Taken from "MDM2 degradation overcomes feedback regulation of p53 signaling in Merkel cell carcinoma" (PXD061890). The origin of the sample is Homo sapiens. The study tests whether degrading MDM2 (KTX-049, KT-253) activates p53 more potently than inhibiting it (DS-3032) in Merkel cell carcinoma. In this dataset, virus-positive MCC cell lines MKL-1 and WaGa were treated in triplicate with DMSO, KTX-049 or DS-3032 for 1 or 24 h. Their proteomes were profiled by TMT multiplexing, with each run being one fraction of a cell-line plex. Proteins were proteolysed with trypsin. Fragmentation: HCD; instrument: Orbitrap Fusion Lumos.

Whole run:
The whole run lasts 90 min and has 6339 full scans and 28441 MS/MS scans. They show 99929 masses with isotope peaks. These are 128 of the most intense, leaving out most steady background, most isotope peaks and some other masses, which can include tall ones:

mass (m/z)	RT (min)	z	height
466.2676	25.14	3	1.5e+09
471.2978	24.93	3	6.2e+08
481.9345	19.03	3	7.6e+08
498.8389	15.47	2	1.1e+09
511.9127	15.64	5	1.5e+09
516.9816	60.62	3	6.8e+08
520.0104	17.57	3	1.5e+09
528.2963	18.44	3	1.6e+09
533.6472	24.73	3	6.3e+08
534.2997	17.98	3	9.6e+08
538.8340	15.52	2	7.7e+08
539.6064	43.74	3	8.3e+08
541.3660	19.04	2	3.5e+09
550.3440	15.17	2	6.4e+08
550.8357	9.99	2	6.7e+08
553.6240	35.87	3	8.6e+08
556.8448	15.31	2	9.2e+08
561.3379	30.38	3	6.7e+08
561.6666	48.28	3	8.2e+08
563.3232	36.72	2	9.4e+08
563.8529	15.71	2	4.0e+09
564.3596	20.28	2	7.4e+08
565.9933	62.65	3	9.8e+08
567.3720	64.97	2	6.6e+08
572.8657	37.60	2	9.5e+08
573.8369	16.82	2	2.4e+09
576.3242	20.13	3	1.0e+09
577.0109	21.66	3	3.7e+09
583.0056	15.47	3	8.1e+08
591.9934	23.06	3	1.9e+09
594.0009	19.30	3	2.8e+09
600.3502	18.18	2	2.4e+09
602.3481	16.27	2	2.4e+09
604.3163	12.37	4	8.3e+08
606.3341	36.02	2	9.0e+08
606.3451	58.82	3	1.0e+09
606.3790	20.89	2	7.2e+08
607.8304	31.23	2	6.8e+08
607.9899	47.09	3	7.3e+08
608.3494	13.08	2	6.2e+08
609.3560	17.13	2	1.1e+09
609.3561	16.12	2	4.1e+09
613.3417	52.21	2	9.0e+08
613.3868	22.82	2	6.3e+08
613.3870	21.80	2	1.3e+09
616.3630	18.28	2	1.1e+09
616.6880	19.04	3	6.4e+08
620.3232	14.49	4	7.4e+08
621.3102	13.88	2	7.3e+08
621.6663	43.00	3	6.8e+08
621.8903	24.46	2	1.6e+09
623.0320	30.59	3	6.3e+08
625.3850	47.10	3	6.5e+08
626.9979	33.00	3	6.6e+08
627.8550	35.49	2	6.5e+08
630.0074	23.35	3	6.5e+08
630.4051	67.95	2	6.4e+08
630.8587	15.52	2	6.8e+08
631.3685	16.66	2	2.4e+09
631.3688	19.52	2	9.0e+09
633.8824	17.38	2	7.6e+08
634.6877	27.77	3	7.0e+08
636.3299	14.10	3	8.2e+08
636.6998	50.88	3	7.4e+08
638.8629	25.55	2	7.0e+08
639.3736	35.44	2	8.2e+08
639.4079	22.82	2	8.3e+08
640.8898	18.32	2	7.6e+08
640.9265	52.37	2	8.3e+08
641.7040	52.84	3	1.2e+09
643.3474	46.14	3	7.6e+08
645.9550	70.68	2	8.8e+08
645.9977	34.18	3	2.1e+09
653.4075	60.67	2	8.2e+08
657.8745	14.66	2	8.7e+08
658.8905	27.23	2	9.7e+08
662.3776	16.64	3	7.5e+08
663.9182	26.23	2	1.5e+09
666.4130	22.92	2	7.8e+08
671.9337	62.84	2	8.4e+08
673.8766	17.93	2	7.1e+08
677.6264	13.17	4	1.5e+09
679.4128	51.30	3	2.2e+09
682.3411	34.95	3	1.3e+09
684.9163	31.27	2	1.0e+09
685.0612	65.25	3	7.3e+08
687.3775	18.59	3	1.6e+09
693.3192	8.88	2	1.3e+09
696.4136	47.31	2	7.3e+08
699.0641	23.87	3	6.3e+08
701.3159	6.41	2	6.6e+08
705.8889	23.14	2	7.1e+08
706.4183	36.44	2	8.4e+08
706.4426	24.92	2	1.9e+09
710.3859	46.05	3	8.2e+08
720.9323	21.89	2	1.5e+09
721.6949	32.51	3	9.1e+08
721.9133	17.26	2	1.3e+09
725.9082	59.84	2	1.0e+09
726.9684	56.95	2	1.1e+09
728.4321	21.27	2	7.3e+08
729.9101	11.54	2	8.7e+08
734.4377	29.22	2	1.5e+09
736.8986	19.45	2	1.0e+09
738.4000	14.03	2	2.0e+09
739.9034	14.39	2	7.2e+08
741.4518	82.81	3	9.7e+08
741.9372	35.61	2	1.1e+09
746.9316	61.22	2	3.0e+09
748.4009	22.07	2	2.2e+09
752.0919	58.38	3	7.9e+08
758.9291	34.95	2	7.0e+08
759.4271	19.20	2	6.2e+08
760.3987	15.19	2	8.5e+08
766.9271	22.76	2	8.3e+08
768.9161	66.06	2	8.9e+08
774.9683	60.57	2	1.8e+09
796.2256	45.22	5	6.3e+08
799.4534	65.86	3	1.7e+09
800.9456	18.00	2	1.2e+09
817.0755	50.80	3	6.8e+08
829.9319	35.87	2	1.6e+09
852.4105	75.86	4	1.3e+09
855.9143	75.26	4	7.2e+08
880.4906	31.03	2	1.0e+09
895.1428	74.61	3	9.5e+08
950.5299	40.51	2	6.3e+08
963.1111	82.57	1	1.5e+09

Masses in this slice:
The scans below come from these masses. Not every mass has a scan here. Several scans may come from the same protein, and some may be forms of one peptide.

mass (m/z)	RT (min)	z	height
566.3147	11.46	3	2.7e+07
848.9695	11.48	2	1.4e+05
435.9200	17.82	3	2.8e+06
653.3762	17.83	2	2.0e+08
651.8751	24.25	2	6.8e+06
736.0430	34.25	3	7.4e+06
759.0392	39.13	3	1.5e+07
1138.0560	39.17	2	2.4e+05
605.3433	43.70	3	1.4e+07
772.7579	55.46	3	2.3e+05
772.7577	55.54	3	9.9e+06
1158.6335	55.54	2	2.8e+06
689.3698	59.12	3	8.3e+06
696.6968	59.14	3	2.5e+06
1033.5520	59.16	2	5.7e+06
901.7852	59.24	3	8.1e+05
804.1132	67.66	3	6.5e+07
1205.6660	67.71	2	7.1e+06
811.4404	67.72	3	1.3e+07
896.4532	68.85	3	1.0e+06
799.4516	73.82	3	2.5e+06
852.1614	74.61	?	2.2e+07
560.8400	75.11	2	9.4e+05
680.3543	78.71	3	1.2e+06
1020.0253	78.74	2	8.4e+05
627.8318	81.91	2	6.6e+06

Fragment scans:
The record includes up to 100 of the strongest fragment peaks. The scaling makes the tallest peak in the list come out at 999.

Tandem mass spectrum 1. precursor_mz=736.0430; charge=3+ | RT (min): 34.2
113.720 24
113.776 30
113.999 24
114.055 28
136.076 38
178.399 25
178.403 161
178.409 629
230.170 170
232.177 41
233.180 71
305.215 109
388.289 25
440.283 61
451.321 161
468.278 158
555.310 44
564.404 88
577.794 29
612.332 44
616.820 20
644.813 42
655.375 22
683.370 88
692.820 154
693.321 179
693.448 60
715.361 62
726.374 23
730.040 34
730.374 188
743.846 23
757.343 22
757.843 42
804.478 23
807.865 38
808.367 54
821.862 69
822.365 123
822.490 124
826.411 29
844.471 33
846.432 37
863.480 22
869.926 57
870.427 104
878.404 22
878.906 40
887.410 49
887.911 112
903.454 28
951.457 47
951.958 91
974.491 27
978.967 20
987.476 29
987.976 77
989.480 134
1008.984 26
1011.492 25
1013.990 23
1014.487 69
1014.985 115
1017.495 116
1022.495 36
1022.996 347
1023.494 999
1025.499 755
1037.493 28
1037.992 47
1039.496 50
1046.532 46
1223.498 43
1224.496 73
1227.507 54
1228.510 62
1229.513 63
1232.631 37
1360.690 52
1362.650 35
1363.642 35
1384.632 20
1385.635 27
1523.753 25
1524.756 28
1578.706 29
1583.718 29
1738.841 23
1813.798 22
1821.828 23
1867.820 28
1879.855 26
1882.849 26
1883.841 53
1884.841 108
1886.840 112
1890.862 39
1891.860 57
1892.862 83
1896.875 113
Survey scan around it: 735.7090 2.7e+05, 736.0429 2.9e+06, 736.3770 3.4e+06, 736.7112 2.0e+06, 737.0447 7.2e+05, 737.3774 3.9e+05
Interpreted peaks: 136.076 = imm(Y), 305.215 = whole tag, 440.283 = a1, 451.321 = y1, 468.278 = b1, 555.310 = b2, 564.404 = y2, 612.332 = b3, 616.820 = y8 2+, 655.375 = a4, 683.370 = b4, 693.448 = y3, 730.040 = prec-H2O 3+, 730.374 = prec-NH3 3+, 804.478 = y4-H2O, 822.490 = y4, 826.411 = y13 2+, 846.432 = b5, 869.926 = y14 2+, 870.427 = y14 2+ 13C, 903.454 = b6, 974.491 = b7, 1046.532 = y6, 1232.631 = y8, 1360.690 = y10, 1384.632 = b11, 1385.635 = b11 13C, 1523.753 = y11, 1524.756 = y11 13C, 1738.841 = y14
Plausible peptides: {"(tmtpro)-YSGAYGASVSDEELK(tmtpro) with a sodium ion in place of a proton (+21.982 Da); the site is not settled": "probable"}

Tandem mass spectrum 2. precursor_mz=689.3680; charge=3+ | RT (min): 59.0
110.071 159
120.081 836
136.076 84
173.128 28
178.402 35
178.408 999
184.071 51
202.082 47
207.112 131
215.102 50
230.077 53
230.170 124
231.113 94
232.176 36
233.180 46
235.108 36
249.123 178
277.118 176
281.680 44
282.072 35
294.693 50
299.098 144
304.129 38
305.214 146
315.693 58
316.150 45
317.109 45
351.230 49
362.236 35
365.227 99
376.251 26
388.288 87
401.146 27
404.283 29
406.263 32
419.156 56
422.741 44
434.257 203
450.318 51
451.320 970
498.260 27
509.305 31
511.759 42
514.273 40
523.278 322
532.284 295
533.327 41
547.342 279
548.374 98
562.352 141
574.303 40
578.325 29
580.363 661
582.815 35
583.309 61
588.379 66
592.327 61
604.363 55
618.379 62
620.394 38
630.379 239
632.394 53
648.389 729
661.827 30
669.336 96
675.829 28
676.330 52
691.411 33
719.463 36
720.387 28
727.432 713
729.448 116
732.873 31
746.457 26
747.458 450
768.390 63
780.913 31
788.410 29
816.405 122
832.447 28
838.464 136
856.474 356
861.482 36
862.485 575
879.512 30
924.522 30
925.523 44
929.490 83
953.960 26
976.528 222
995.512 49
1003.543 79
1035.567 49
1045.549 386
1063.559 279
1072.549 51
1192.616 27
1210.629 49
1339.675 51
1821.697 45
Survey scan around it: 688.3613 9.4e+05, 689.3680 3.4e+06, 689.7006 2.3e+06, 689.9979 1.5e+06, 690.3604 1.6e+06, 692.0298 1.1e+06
Interpreted peaks: 120.081 = imm(F), 184.071 = int. NS-H2O, 202.082 = int. NS, 207.112 = int. SF-CO, 215.102 = int. VD, 230.077 = int. DN, 235.108 = int. SF, 249.123 = int. FE-CO, 277.118 = int. FE, 281.680 = y2-H2O 2+, 299.098 = int. DNS-H2O, 305.214 = whole tag, 316.150 = int. TVD, 317.109 = int. DNS, 406.263 = a1, 434.257 = b1, 451.320 = y1, 547.342 = b2, 562.352 = y2-H2O, 580.363 = y2, 620.394 = a3, 630.379 = b3-H2O, 648.389 = b3, 719.463 = a4, 727.432 = y3, 729.448 = b4-H2O, 747.458 = b4, 838.464 = y4-H2O, 856.474 = y4, 862.485 = b5, 976.528 = b6, 1003.543 = y5, 1035.567 = a7, 1045.549 = b7-H2O, 1063.559 = b7, 1192.616 = b8-H2O, 1210.629 = b8, 1339.675 = b9
Plausible peptides: {"(tmtpro)-ELTVDNSFEFEK(tmtpro)": "confident"}

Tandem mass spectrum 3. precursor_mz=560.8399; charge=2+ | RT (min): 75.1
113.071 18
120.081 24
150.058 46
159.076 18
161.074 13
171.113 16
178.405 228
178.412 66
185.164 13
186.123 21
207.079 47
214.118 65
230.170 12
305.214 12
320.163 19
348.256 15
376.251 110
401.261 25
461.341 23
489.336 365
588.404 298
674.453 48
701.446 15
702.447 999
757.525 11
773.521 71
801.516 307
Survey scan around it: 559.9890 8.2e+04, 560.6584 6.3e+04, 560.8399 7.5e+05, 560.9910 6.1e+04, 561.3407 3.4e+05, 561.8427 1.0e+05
Interpreted peaks: 150.058 = y1, 171.113 = int. IG, 186.123 = int. VN-CO, 207.079 = y2, 214.118 = int. VN, 305.214 = whole tag, 320.163 = y3, 348.256 = a1, 376.251 = b1, 461.341 = a2, 489.336 = b2, 588.404 = b3, 674.453 = a4, 702.447 = b4, 773.521 = a5, 801.516 = b5
Plausible peptides: {"(tmtpro)-AIVNVIGM": "confident"}

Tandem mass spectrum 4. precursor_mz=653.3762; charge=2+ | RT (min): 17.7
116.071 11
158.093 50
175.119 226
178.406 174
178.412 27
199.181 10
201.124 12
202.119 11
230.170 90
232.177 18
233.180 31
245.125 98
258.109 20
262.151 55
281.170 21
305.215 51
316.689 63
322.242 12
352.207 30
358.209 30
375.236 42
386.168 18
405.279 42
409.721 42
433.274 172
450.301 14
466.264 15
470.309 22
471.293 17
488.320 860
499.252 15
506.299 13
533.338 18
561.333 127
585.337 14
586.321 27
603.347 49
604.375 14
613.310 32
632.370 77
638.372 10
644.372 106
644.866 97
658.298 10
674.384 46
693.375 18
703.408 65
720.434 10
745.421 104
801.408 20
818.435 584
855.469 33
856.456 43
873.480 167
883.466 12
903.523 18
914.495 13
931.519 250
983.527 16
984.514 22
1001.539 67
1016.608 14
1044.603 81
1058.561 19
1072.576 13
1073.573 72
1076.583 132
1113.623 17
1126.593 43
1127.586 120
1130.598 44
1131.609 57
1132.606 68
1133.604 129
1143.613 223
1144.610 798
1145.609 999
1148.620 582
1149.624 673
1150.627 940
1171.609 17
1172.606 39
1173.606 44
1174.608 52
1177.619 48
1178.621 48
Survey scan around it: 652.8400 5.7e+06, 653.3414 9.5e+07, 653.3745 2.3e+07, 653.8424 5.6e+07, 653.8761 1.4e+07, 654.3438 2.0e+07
Interpreted peaks: 158.093 = y1-NH3, 175.119 = y1, 245.125 = y2-NH3, 258.109 = int. AAD, 262.151 = y2, 305.215 = whole tag, 358.209 = y3-NH3, 375.236 = y3, 386.168 = int. QAAD, 405.279 = a1, 433.274 = b1, 470.309 = y4-H2O, 471.293 = y4-NH3, 488.320 = y4, 533.338 = a2, 561.333 = b2, 585.337 = y5-H2O, 586.321 = y5-NH3, 603.347 = y5, 604.375 = a3, 632.370 = b3, 644.372 = prec-H2O 2+, 644.866 = prec-NH3 2+, 674.384 = y6, 703.408 = b4, 745.421 = y7, 801.408 = b5-NH3, 818.435 = b5, 855.469 = y8-H2O, 856.456 = y8-NH3, 873.480 = y8, 903.523 = a6, 914.495 = b6-NH3, 931.519 = b6, 1016.608 = a7, 1044.603 = b7, 1113.623 = b8-H2O
Plausible peptides: {"(tmtpro)-QQAADLISR": "confident"}

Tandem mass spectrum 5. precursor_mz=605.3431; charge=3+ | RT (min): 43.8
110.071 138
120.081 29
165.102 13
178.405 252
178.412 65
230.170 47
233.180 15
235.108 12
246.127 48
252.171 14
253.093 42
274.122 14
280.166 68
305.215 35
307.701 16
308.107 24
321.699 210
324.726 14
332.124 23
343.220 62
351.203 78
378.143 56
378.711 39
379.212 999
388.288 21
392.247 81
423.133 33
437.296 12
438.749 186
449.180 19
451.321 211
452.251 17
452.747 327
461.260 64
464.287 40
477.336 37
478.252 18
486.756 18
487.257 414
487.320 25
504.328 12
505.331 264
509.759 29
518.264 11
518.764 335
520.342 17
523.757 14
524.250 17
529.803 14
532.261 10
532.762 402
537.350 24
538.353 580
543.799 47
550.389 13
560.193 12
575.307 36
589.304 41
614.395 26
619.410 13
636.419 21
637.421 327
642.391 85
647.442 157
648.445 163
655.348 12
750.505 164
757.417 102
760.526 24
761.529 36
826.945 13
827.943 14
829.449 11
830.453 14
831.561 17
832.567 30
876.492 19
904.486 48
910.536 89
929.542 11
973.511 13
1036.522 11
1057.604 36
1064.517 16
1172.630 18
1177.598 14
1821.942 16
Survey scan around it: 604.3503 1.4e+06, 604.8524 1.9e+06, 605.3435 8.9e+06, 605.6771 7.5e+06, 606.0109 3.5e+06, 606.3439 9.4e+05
Interpreted peaks: 110.071 = imm(H), 120.081 = imm(F), 246.127 = int. C(cam)L-CO, 253.093 = int. HD, 274.122 = int. C(cam)L, 305.215 = whole tag, 308.107 = int. FC(cam), 321.699 = b3 2+, 379.212 = b4 2+, 392.247 = b1, 423.133 = int. DFC(cam), 451.321 = y1, 452.747 = b5 2+, 477.336 = a2, 487.320 = b2-H2O, 505.331 = b2, 520.342 = y2-H2O, 523.757 = b6-H2O 2+, 532.762 = b6 2+, 538.353 = y2, 560.193 = int. HDFC(cam), 589.304 = b7 2+, 614.395 = a3, 619.410 = y3-H2O, 637.421 = y3, 642.391 = b3, 655.348 = y8 2+, 750.505 = y4, 757.417 = b4, 876.492 = a5, 904.486 = b5, 910.536 = y5, 1036.522 = a6, 1057.604 = y6, 1064.517 = b6, 1172.630 = y7, 1177.598 = b7
Plausible peptides: {"(tmtpro)-SIHDFC(cam)LVSK(tmtpro)": "confident"}

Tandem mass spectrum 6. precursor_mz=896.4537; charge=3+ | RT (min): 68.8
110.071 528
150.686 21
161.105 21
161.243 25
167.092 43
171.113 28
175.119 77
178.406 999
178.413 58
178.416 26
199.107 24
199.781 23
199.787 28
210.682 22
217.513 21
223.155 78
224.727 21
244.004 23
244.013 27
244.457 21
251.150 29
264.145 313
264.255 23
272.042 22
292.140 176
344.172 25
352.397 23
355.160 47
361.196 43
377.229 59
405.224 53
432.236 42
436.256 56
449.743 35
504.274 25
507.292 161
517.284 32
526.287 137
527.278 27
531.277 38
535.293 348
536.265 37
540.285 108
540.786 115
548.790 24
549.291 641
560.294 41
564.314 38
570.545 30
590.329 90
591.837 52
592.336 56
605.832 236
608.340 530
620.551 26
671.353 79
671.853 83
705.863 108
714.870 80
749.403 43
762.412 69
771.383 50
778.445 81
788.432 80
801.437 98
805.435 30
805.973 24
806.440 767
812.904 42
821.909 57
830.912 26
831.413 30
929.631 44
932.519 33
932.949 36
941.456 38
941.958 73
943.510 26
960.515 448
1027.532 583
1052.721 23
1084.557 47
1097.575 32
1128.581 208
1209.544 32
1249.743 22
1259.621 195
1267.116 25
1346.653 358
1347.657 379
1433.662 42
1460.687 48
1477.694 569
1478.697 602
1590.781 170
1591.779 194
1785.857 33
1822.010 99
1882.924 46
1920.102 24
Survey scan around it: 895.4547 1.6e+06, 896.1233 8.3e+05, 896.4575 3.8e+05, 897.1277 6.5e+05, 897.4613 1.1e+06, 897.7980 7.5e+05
Interpreted peaks: 110.071 = imm(H), 171.113 = int. TP-CO, 175.119 = y1, 199.107 = int. TP, 223.155 = int. HI-CO, 251.150 = int. HI, 292.140 = int. PGH, 344.172 = y2-NH3, 355.160 = int. PEQ, 361.196 = y2, 405.224 = int. PGHI, 432.236 = y3, 436.256 = b1, 507.292 = b2, 536.265 = int. PGHIM, 540.285 = b8-H2O 2+, 540.786 = b8-H2O 2+ 13C, 549.291 = b8 2+, 560.294 = y4, 590.329 = b3-H2O, 605.832 = b9 2+, 608.340 = b3, 671.353 = b10 2+, 671.853 = b10 2+ 13C, 705.863 = b11-H2O 2+, 714.870 = b11 2+, 771.383 = b12-H2O 2+, 778.445 = a5, 788.432 = b5-H2O, 801.437 = y6, 806.440 = b5, 821.909 = b13-H2O 2+, 830.912 = b13 2+, 831.413 = b13 2+ 13C, 932.519 = a7, 932.949 = y16-NH3 2+, 941.456 = y16 2+, 941.958 = y16 2+ 13C, 960.515 = b7, 1027.532 = y8, 1097.575 = b8, 1128.581 = y9, 1259.621 = y10, 1346.653 = y11, 1347.657 = y11 13C, 1477.694 = y12, 1478.697 = y12 13C, 1590.781 = y13, 1591.779 = y13 13C
Plausible peptides: {"(tmtpro)-MATPTPGHIMSMTPEQLQAWR": "confident"}

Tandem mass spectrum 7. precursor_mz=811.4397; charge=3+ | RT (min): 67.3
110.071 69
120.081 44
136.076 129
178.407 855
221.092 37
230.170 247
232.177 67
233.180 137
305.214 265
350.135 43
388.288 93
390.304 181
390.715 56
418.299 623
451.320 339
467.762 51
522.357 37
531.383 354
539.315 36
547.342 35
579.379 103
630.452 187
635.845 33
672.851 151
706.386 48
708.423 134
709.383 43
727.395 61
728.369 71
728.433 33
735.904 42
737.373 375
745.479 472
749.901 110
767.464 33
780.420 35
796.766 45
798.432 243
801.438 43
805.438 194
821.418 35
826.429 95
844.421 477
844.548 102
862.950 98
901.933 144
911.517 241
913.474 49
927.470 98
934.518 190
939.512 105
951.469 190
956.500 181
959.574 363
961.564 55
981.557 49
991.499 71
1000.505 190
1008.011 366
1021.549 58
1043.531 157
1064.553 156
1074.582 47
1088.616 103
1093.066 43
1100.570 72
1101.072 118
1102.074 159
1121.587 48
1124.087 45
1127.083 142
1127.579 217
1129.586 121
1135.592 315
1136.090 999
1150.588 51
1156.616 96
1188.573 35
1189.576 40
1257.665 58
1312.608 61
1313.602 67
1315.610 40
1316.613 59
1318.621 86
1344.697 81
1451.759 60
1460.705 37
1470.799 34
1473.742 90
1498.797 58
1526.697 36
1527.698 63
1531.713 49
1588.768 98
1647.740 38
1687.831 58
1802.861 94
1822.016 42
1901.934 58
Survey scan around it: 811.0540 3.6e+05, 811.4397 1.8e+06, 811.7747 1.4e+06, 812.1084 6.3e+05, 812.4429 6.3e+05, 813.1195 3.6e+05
Interpreted peaks: -
Plausible peptides: not identified

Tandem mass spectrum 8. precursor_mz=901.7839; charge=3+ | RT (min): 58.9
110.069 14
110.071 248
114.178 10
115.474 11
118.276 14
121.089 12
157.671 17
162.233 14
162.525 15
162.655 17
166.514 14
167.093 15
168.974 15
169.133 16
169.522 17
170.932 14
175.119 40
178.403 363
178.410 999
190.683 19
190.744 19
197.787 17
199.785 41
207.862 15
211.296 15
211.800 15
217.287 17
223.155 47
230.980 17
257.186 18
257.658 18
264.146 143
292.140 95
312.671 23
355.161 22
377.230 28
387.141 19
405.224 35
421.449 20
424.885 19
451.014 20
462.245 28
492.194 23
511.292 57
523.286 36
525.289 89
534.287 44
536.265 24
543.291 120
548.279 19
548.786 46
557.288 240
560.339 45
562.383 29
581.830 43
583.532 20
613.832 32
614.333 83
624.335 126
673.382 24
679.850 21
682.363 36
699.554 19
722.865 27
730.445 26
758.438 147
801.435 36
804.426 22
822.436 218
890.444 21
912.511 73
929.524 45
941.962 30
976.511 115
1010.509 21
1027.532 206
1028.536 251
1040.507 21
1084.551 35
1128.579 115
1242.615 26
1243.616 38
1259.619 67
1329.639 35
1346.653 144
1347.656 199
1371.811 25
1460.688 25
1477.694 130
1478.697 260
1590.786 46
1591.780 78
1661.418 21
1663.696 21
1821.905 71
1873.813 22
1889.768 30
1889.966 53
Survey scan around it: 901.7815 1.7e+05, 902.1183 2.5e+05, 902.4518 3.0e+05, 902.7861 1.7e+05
Relative to scan 6, the neutral mass is about 15.99 Da heavier. Recurring here: scan 6's y1, y6, y8, y9, y10, y11, y12 and y13. Shifted by that mass, divided by the ion's charge: scan 6's b2 to 523.286, b3 to 624.335, b5 to 822.436, b7 to 976.511, b8 2+ to 557.288.
Interpreted peaks: 110.071 = imm(H), 175.119 = y1, 292.140 = int. PGH, 355.161 = int. PEQ, 405.224 = int. PGHI, 523.286 = b2, 536.265 = int. PGHIM, 548.279 = b8-H2O 2+, 557.288 = b8 2+, 560.339 = b3-CH4SO, 613.832 = b9 2+, 624.335 = b3, 673.382 = y5, 722.865 = b11 2+, 758.438 = b5-CH4SO, 801.435 = y6, 804.426 = b5-H2O, 822.436 = b5, 912.511 = b7-CH4SO, 976.511 = b7, 1010.509 = y8-NH3, 1027.532 = y8, 1028.536 = y8 13C, 1040.507 = y18 2+, 1128.579 = y9, 1259.619 = y10, 1329.639 = y11-NH3, 1346.653 = y11, 1347.656 = y11 13C, 1477.694 = y12, 1590.786 = y13, 1591.780 = y13 13C
Plausible peptides: {"(tmtpro)-M(ox)ATPTPGHIMSMTPEQLQAWR": "confident"}

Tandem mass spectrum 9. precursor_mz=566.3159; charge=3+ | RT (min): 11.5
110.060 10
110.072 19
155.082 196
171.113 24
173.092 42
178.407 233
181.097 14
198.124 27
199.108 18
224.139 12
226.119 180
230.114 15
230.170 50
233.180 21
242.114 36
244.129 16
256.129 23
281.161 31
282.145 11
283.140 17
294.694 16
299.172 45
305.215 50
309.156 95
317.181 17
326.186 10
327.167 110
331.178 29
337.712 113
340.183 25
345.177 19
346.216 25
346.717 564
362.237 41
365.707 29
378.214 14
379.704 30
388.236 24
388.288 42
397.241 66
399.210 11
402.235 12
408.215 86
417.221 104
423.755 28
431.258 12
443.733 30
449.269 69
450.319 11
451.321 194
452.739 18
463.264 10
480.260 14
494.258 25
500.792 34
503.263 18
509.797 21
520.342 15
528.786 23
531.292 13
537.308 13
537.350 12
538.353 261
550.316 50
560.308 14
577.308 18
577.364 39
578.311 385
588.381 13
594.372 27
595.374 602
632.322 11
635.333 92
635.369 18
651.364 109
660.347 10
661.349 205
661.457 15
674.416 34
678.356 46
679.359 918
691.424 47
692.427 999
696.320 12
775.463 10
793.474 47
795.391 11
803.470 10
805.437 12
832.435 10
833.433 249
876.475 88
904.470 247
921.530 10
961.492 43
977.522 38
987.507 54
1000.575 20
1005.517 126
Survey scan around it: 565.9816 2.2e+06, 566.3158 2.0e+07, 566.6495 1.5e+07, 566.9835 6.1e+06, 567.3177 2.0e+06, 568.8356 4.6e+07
Interpreted peaks: 155.082 = int. PG, 171.113 = int. TP-CO, 173.092 = int. AT, 181.097 = int. TP-H2O, 199.108 = int. TP, 226.119 = int. PGA, 230.114 = int. GAT, 242.114 = int. PGS, 256.129 = int. TPG, 305.215 = whole tag, 327.167 = int. TPGA, 337.712 = y4-H2O 2+, 346.717 = y4 2+, 362.237 = b1, 388.236 = y5-H2O 2+, 397.241 = y5 2+, 423.755 = y6-H2O 2+, 431.258 = b2-H2O, 449.269 = b2, 451.321 = y1, 500.792 = y8-H2O 2+, 509.797 = y8 2+, 520.342 = y2-H2O, 538.353 = y2, 550.316 = a3, 577.364 = y3-H2O, 578.311 = b3, 595.374 = y3, 651.364 = a4, 661.349 = b4-H2O, 674.416 = y4-H2O, 679.359 = b4, 692.427 = y4, 775.463 = y5-H2O, 793.474 = y5, 805.437 = a6, 833.433 = b6, 876.475 = a7, 904.470 = b7, 921.530 = y7, 977.522 = a8, 987.507 = b8-H2O, 1000.575 = y8-H2O, 1005.517 = b8
Plausible peptides: {"(tmtpro)-GSETPGATPGSK(tmtpro)": "confident"}

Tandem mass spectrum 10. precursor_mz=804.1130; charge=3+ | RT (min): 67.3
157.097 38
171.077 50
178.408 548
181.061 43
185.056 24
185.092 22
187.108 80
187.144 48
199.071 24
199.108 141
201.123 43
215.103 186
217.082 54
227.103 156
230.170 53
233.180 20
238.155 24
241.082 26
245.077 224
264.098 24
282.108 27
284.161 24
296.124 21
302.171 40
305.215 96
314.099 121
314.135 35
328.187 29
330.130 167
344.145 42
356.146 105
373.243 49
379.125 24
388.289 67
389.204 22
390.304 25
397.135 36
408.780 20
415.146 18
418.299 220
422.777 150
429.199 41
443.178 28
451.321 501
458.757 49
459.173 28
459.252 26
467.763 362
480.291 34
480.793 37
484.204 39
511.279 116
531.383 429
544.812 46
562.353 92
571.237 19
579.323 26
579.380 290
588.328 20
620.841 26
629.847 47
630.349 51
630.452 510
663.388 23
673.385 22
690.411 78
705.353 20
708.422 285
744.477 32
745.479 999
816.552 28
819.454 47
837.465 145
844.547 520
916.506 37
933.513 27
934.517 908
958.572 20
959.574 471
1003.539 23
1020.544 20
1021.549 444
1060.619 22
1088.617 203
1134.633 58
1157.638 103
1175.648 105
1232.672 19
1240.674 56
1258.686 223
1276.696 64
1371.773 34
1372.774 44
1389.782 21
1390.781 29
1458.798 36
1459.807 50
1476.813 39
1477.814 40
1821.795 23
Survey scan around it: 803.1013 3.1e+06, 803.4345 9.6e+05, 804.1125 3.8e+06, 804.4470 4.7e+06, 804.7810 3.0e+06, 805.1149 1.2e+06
Interpreted peaks: 157.097 = int. SP-CO, 185.092 = int. SP, 187.108 = int. VD-CO, 199.071 = int. ES-H2O, 199.108 = int. PE-CO, 201.123 = int. LS, 215.103 = int. VD, 217.082 = int. ES, 227.103 = int. PE, 245.077 = int. DE, 284.161 = int. STL-H2O, 296.124 = int. SPE-H2O, 302.171 = int. STL, 305.215 = whole tag, 314.135 = int. SPE, 328.187 = int. LVD, 330.130 = int. DVD, 344.145 = int. VDE, 356.146 = int. PEE, 389.204 = int. STLS, 390.304 = a1, 418.299 = b1, 429.199 = int. VDVD, 443.178 = int. SPEE, 451.321 = y1, 458.757 = y5-H2O 2+, 459.173 = int. DVDE, 459.252 = y5-NH3 2+, 467.763 = y5 2+, 484.204 = int. PEEQ, 511.279 = y6 2+, 531.383 = b2, 562.353 = y2-NH3, 579.380 = y2, 630.452 = b3, 690.411 = y3-H2O, 708.422 = y3, 745.479 = b4, 816.552 = a5, 819.454 = y4-H2O, 837.465 = y4, 844.547 = b5, 916.506 = y5-H2O, 934.517 = y5, 959.574 = b6, 1003.539 = y6-H2O, 1021.549 = y6, 1060.619 = a7, 1088.617 = b7, 1134.633 = y7, 1157.638 = b8-H2O, 1175.648 = b8, 1258.686 = b9-H2O, 1276.696 = b9, 1371.773 = b10-H2O, 1372.774 = b10-H2O 13C, 1389.782 = b10, 1390.781 = b10 13C, 1458.798 = b11-H2O, 1459.807 = b11-H2O 13C, 1476.813 = b11, 1477.814 = b11 13C
Plausible peptides: {"(tmtpro)-LLVDVDESTLSPEEQK(tmtpro)": "confident"}

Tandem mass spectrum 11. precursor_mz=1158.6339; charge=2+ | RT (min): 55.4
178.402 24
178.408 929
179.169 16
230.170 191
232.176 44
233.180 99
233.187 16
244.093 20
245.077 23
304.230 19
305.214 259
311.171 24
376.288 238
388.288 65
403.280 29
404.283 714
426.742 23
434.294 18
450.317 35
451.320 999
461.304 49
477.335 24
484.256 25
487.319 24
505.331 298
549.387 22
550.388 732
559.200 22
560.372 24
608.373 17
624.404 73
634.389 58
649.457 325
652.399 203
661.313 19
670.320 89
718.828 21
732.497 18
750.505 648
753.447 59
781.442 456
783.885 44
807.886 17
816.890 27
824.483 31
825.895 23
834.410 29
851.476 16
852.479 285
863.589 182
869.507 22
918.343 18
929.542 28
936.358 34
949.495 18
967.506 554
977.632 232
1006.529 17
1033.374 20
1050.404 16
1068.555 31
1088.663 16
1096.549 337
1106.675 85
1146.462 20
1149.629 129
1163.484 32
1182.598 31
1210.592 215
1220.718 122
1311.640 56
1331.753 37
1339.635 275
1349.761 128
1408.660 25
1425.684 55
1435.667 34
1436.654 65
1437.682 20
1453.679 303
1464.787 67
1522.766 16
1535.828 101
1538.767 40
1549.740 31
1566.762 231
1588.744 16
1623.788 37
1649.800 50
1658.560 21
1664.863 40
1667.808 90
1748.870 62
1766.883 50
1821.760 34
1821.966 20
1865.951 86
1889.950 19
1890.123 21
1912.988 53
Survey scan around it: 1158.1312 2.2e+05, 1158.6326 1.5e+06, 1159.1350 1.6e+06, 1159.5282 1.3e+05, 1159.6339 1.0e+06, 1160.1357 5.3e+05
Interpreted peaks: 244.093 = int. EN, 245.077 = int. DE, 305.214 = whole tag, 376.288 = a1, 404.283 = b1, 434.294 = y1-NH3, 451.320 = y1, 477.335 = a2, 487.319 = b2-H2O, 505.331 = b2, 550.388 = y2, 624.404 = a3, 634.389 = b3-H2O, 649.457 = y3, 652.399 = b3, 732.497 = y4-H2O, 750.505 = y4, 753.447 = a4, 781.442 = b4, 824.483 = a5, 852.479 = b5, 863.589 = y5, 949.495 = b6-H2O, 967.506 = b6, 977.632 = y6, 1068.555 = a7, 1088.663 = y7-H2O, 1096.549 = b7, 1106.675 = y7, 1149.629 = prec-H2O 2+, 1182.598 = a8, 1210.592 = b8, 1220.718 = y8, 1311.640 = a9, 1331.753 = y9-H2O, 1339.635 = b9, 1349.761 = y9, 1425.684 = a10, 1435.667 = b10-H2O, 1436.654 = b10-NH3, 1453.679 = b10, 1464.787 = y10, 1535.828 = y11, 1538.767 = a11, 1549.740 = b11-NH3, 1566.762 = b11, 1649.800 = b12-H2O, 1664.863 = y12, 1667.808 = b12, 1748.870 = b13-H2O, 1766.883 = b13, 1865.951 = b14, 1912.988 = y14
Plausible peptides: {"(tmtpro)-VTFEADENENITVVK(tmtpro)": "confident"}

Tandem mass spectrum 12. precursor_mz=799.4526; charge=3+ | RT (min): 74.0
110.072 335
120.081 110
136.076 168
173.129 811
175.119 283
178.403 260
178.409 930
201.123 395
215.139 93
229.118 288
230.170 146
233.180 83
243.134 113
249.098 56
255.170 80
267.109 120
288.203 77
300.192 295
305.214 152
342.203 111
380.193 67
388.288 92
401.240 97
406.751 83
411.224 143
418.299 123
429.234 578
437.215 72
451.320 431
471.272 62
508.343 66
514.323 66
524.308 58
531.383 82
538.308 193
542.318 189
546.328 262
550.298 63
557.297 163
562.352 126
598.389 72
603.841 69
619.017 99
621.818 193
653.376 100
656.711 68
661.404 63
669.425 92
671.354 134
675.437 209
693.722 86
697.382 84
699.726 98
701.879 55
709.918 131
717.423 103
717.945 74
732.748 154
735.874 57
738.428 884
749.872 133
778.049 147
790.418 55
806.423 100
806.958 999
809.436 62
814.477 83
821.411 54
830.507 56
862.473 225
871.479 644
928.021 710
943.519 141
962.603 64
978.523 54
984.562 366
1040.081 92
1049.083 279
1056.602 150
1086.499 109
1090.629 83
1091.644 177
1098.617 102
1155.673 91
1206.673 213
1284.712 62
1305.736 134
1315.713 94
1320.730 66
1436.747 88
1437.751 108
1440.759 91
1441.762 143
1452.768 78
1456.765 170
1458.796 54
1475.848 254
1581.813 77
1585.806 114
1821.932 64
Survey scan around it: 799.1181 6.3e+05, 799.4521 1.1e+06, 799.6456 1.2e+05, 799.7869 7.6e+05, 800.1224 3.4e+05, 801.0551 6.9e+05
Interpreted peaks: 110.072 = imm(H), 173.129 = a2, 175.119 = y1, 201.123 = b2, 215.139 = int. EI-CO, 229.118 = int. VE, 243.134 = int. EI, 249.098 = int. EH-H2O, 267.109 = int. EH, 300.192 = b3, 305.214 = whole tag, 342.203 = int. LVE, 380.193 = int. IEH, 401.240 = a4, 411.224 = b4-H2O, 429.234 = b4, 437.215 = int. IEHG, 514.323 = a5, 524.308 = b5-H2O, 542.318 = b5, 546.328 = y6 2+, 603.841 = y7 2+, 653.376 = y8 2+, 699.726 = y15 3+, 709.918 = y9 2+, 732.748 = y16 3+, 738.428 = y10 2+, 806.958 = y11 2+, 862.473 = y12-H2O 2+, 871.479 = y12 2+, 928.021 = y13 2+, 962.603 = y5, 978.523 = b9, 984.562 = y14 2+, 1040.081 = y15-H2O 2+, 1049.083 = y15 2+, 1091.644 = y6, 1098.617 = y16 2+, 1206.673 = y7, 1305.736 = y8, 1475.848 = y10
Plausible peptides: {"SLVEIIEHGLVDEQQK(tmtpro)VR": "confident"}

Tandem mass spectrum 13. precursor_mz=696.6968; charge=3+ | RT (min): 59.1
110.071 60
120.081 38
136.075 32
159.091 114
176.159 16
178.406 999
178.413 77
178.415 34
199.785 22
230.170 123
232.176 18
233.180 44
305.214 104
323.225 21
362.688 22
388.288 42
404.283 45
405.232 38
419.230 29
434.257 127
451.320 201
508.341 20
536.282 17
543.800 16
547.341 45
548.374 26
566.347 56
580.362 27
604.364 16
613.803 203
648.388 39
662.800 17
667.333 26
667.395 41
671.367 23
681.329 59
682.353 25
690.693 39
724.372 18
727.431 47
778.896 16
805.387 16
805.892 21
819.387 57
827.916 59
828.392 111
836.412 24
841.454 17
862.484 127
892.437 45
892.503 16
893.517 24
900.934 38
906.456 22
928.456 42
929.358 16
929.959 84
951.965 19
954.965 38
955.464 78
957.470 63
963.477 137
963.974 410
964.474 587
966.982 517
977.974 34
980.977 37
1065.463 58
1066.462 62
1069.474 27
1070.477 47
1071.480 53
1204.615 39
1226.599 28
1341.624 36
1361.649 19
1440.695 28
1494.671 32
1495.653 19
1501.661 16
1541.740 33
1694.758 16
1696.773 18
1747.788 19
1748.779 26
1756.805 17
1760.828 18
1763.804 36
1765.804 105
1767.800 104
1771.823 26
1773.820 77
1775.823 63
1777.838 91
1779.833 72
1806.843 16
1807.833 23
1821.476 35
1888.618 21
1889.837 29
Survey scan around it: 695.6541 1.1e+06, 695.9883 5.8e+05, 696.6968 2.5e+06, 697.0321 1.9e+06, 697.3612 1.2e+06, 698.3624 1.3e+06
Relative to scan 2, the neutral mass is about 21.99 Da heavier. Shared peaks include scan 2's b1, b2, b3, b5, y1, y2 and y3. Shifted by that mass: that scan's b9 to 1361.649.
Interpreted peaks: 120.081 = imm(F), 305.214 = whole tag, 434.257 = b1, 451.320 = y1, 547.341 = b2, 580.362 = y2, 613.803 = y7 2+, 648.388 = b3, 662.800 = y8-NH3 2+, 690.693 = prec-H2O 3+, 727.431 = y3, 827.916 = y11 2+, 862.484 = b5, 1226.599 = y7, 1341.624 = y8, 1361.649 = b9, 1440.695 = y9, 1541.740 = y10
Plausible peptides: {"(tmtpro)-ELTVDNSFEFEK(tmtpro) with a sodium ion in place of a proton (+21.982 Da); the site is not settled": "probable"}

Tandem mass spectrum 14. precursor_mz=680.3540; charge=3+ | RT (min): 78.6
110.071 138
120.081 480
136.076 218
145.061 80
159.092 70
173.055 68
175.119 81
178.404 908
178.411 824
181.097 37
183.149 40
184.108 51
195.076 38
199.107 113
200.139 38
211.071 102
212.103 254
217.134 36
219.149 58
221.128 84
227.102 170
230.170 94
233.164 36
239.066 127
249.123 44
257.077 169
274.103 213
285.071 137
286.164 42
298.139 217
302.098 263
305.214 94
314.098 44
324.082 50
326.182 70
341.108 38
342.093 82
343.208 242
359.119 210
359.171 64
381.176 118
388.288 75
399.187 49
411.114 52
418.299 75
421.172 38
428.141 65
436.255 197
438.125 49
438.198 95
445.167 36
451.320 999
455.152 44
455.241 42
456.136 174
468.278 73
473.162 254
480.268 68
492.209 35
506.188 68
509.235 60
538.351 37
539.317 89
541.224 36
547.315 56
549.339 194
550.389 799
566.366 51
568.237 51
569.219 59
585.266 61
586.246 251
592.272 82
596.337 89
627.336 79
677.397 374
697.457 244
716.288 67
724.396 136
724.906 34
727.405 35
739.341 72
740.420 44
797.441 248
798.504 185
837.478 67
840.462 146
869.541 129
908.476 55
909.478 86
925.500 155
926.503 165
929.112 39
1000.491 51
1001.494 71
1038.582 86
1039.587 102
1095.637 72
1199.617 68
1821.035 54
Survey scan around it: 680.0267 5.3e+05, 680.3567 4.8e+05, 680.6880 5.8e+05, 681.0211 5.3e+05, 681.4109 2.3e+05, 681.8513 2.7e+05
Interpreted peaks: 110.071 = imm(H), 120.081 = imm(F), 136.076 = imm(Y), 175.119 = y1, 305.214 = whole tag, 326.182 = y3-NH3, 343.208 = y3, 436.255 = b1, 455.241 = int. GLFH, 480.268 = y4, 549.339 = b2, 627.336 = y5, 677.397 = b3, 740.420 = y6, 797.441 = y7, 840.462 = b4, 908.476 = y8-NH3, 909.478 = y8-NH3 13C, 925.500 = y8, 926.503 = y8 13C, 1000.491 = b5, 1001.494 = b5 13C, 1038.582 = y9, 1039.587 = y9 13C
Plausible peptides: {"(tmtpro)-MLQYC(cam)LQGLFHPAR via the M+1 peak": "probable"}

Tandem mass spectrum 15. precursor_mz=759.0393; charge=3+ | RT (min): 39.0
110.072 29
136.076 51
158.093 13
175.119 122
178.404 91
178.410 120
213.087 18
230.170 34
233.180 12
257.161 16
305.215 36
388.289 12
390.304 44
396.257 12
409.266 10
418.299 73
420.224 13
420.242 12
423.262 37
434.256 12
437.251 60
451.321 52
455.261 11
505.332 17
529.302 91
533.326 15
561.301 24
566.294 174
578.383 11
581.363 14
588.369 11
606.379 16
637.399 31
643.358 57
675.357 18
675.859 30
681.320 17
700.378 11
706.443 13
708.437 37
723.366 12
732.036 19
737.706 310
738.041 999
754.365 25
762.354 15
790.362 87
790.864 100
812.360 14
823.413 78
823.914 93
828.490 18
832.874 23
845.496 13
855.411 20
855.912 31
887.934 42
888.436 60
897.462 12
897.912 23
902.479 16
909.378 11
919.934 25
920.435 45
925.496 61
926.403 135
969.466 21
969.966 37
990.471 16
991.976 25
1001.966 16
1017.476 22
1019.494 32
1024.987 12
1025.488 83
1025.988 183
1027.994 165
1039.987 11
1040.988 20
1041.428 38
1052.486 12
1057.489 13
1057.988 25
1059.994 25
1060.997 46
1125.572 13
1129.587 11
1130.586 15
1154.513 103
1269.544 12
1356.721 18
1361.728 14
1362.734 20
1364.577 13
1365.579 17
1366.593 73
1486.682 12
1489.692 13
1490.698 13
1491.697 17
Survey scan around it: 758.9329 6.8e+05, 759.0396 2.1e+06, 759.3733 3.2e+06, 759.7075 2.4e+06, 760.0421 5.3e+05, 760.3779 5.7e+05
Interpreted peaks: 136.076 = imm(Y), 158.093 = y1-NH3, 175.119 = y1, 257.161 = y2-NH3, 305.215 = whole tag, 390.304 = a1, 418.299 = b1, 420.224 = y3-NH3, 437.251 = y3, 455.261 = b5 2+, 505.332 = b2, 561.301 = b7 2+, 566.294 = y4, 578.383 = a3, 588.369 = b3-H2O, 606.379 = b3, 675.357 = b9 2+, 681.320 = y5, 723.366 = b10-H2O 2+, 737.706 = prec-CH4SO 3+, 812.360 = y6, 855.411 = b12 2+, 855.912 = b12 2+ 13C, 909.378 = y7-NH3, 919.934 = b13 2+, 920.435 = b13 2+ 13C, 926.403 = y7, 1041.428 = y8, 1154.513 = y9, 1269.544 = y10, 1366.593 = y11
Plausible peptides: {"(tmtpro)-ISTM(ox)RPDIDNMDEYVR": "confident"}

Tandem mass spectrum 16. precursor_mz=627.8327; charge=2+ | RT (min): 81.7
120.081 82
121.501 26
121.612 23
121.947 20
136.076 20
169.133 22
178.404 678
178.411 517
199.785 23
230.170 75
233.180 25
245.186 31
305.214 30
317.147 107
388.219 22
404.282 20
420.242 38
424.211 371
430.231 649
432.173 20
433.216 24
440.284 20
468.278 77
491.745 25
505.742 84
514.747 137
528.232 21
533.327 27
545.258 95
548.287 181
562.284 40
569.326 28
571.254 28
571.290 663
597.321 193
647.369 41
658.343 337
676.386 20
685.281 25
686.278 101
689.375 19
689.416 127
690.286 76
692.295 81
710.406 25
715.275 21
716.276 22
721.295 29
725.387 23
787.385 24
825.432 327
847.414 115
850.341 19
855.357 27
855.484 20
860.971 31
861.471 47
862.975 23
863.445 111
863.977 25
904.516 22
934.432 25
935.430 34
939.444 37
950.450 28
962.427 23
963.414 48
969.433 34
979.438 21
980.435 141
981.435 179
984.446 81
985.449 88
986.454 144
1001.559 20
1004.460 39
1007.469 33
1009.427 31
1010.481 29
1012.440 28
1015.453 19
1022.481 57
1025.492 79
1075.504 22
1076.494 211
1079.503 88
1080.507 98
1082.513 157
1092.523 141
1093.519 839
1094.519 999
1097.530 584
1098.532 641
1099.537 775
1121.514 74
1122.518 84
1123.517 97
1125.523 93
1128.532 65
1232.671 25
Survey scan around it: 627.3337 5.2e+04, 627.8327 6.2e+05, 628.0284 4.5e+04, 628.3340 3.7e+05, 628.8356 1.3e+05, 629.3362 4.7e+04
Interpreted peaks: 136.076 = imm(Y), 245.186 = y2, 305.214 = whole tag, 440.284 = a1, 468.278 = b1, 545.258 = y4, 569.326 = a2, 597.321 = b2, 658.343 = y5, 710.406 = b3, 787.385 = y6, 847.414 = b4, 1010.481 = b5
Plausible peptides: {"(tmtpro)-YELDYIL plus a sodium ion in place of a proton (+21.982 Da), site not determined": "possible"}

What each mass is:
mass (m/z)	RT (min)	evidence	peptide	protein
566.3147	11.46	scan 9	(tmtpro)-GSETPGATPGSK(tmtpro)	SF3B1
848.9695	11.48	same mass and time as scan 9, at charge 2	(tmtpro)-GSETPGATPGSK(tmtpro)	SF3B1
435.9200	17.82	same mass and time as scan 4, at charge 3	(tmtpro)-QQAADLISR	SF3B1
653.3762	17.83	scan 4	(tmtpro)-QQAADLISR	SF3B1
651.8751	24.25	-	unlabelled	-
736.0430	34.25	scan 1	(tmtpro)-YSGAYGASVSDEELK(tmtpro) with a sodium ion in place of a proton (+21.982 Da) (unlocalised)	CHCHD3
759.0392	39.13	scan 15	(tmtpro)-ISTM(ox)RPDIDNMDEYVR	SF3B1
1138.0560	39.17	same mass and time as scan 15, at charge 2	(tmtpro)-ISTM(ox)RPDIDNMDEYVR	SF3B1
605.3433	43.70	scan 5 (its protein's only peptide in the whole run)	(tmtpro)-SIHDFC(cam)LVSK(tmtpro)	SPINT2 (rests on one peptide)
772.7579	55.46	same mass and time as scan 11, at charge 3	(tmtpro)-VTFEADENENITVVK(tmtpro)	CHCHD3
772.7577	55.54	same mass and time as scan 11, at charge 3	(tmtpro)-VTFEADENENITVVK(tmtpro)	CHCHD3
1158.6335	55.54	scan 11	(tmtpro)-VTFEADENENITVVK(tmtpro)	CHCHD3
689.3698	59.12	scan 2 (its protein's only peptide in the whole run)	(tmtpro)-ELTVDNSFEFEK(tmtpro)	RSL24D1 (rests on one peptide)
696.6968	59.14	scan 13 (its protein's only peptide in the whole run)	(tmtpro)-ELTVDNSFEFEK(tmtpro) plus a sodium ion in place of a proton (+21.982 Da), site not determined	RSL24D1 (rests on one peptide)
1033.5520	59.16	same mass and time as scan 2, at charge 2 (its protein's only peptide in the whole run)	(tmtpro)-ELTVDNSFEFEK(tmtpro)	RSL24D1 (rests on one peptide)
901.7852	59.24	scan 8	(tmtpro)-M(ox)ATPTPGHIMSMTPEQLQAWR	SF3B1
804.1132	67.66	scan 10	(tmtpro)-LLVDVDESTLSPEEQK(tmtpro)	SF3B1
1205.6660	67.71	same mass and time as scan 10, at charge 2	(tmtpro)-LLVDVDESTLSPEEQK(tmtpro)	SF3B1
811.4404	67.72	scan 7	unlabelled	-
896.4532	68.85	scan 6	(tmtpro)-MATPTPGHIMSMTPEQLQAWR	SF3B1
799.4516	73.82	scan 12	SLVEIIEHGLVDEQQK(tmtpro)VR	SF3B1
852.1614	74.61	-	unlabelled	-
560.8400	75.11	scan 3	(tmtpro)-AIVNVIGM	SF3B1
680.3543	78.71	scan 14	(tmtpro)-MLQYC(cam)LQGLFHPAR via the M+1 peak	SF3B1
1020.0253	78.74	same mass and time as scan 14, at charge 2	(tmtpro)-MLQYC(cam)LQGLFHPAR via the M+1 peak	SF3B1
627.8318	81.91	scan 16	(tmtpro)-YELDYIL with a sodium ion in place of a proton (+21.982 Da) (unlocalised) (only a guess)	SF3B1, if the peptide is right

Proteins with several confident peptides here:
- Scans 1 and 11: 2 peptides of MICOS complex subunit MIC19 (CHCHD3, Q9NX63). These scans cover residues 10-24 and 49-63 of its 227 residues.
- Scans 3, 4, 6, 8, 9, 10, 12, 14 and 15: 8 peptides of Splicing factor 3B subunit 1 (SF3B1, O75533). These scans cover residues 241-252, 367-387, 478-493, 610-625, 685-702, 949-957, 999-1006 and 1246-1259 of its 1304 residues. Scan 16 may belong here too.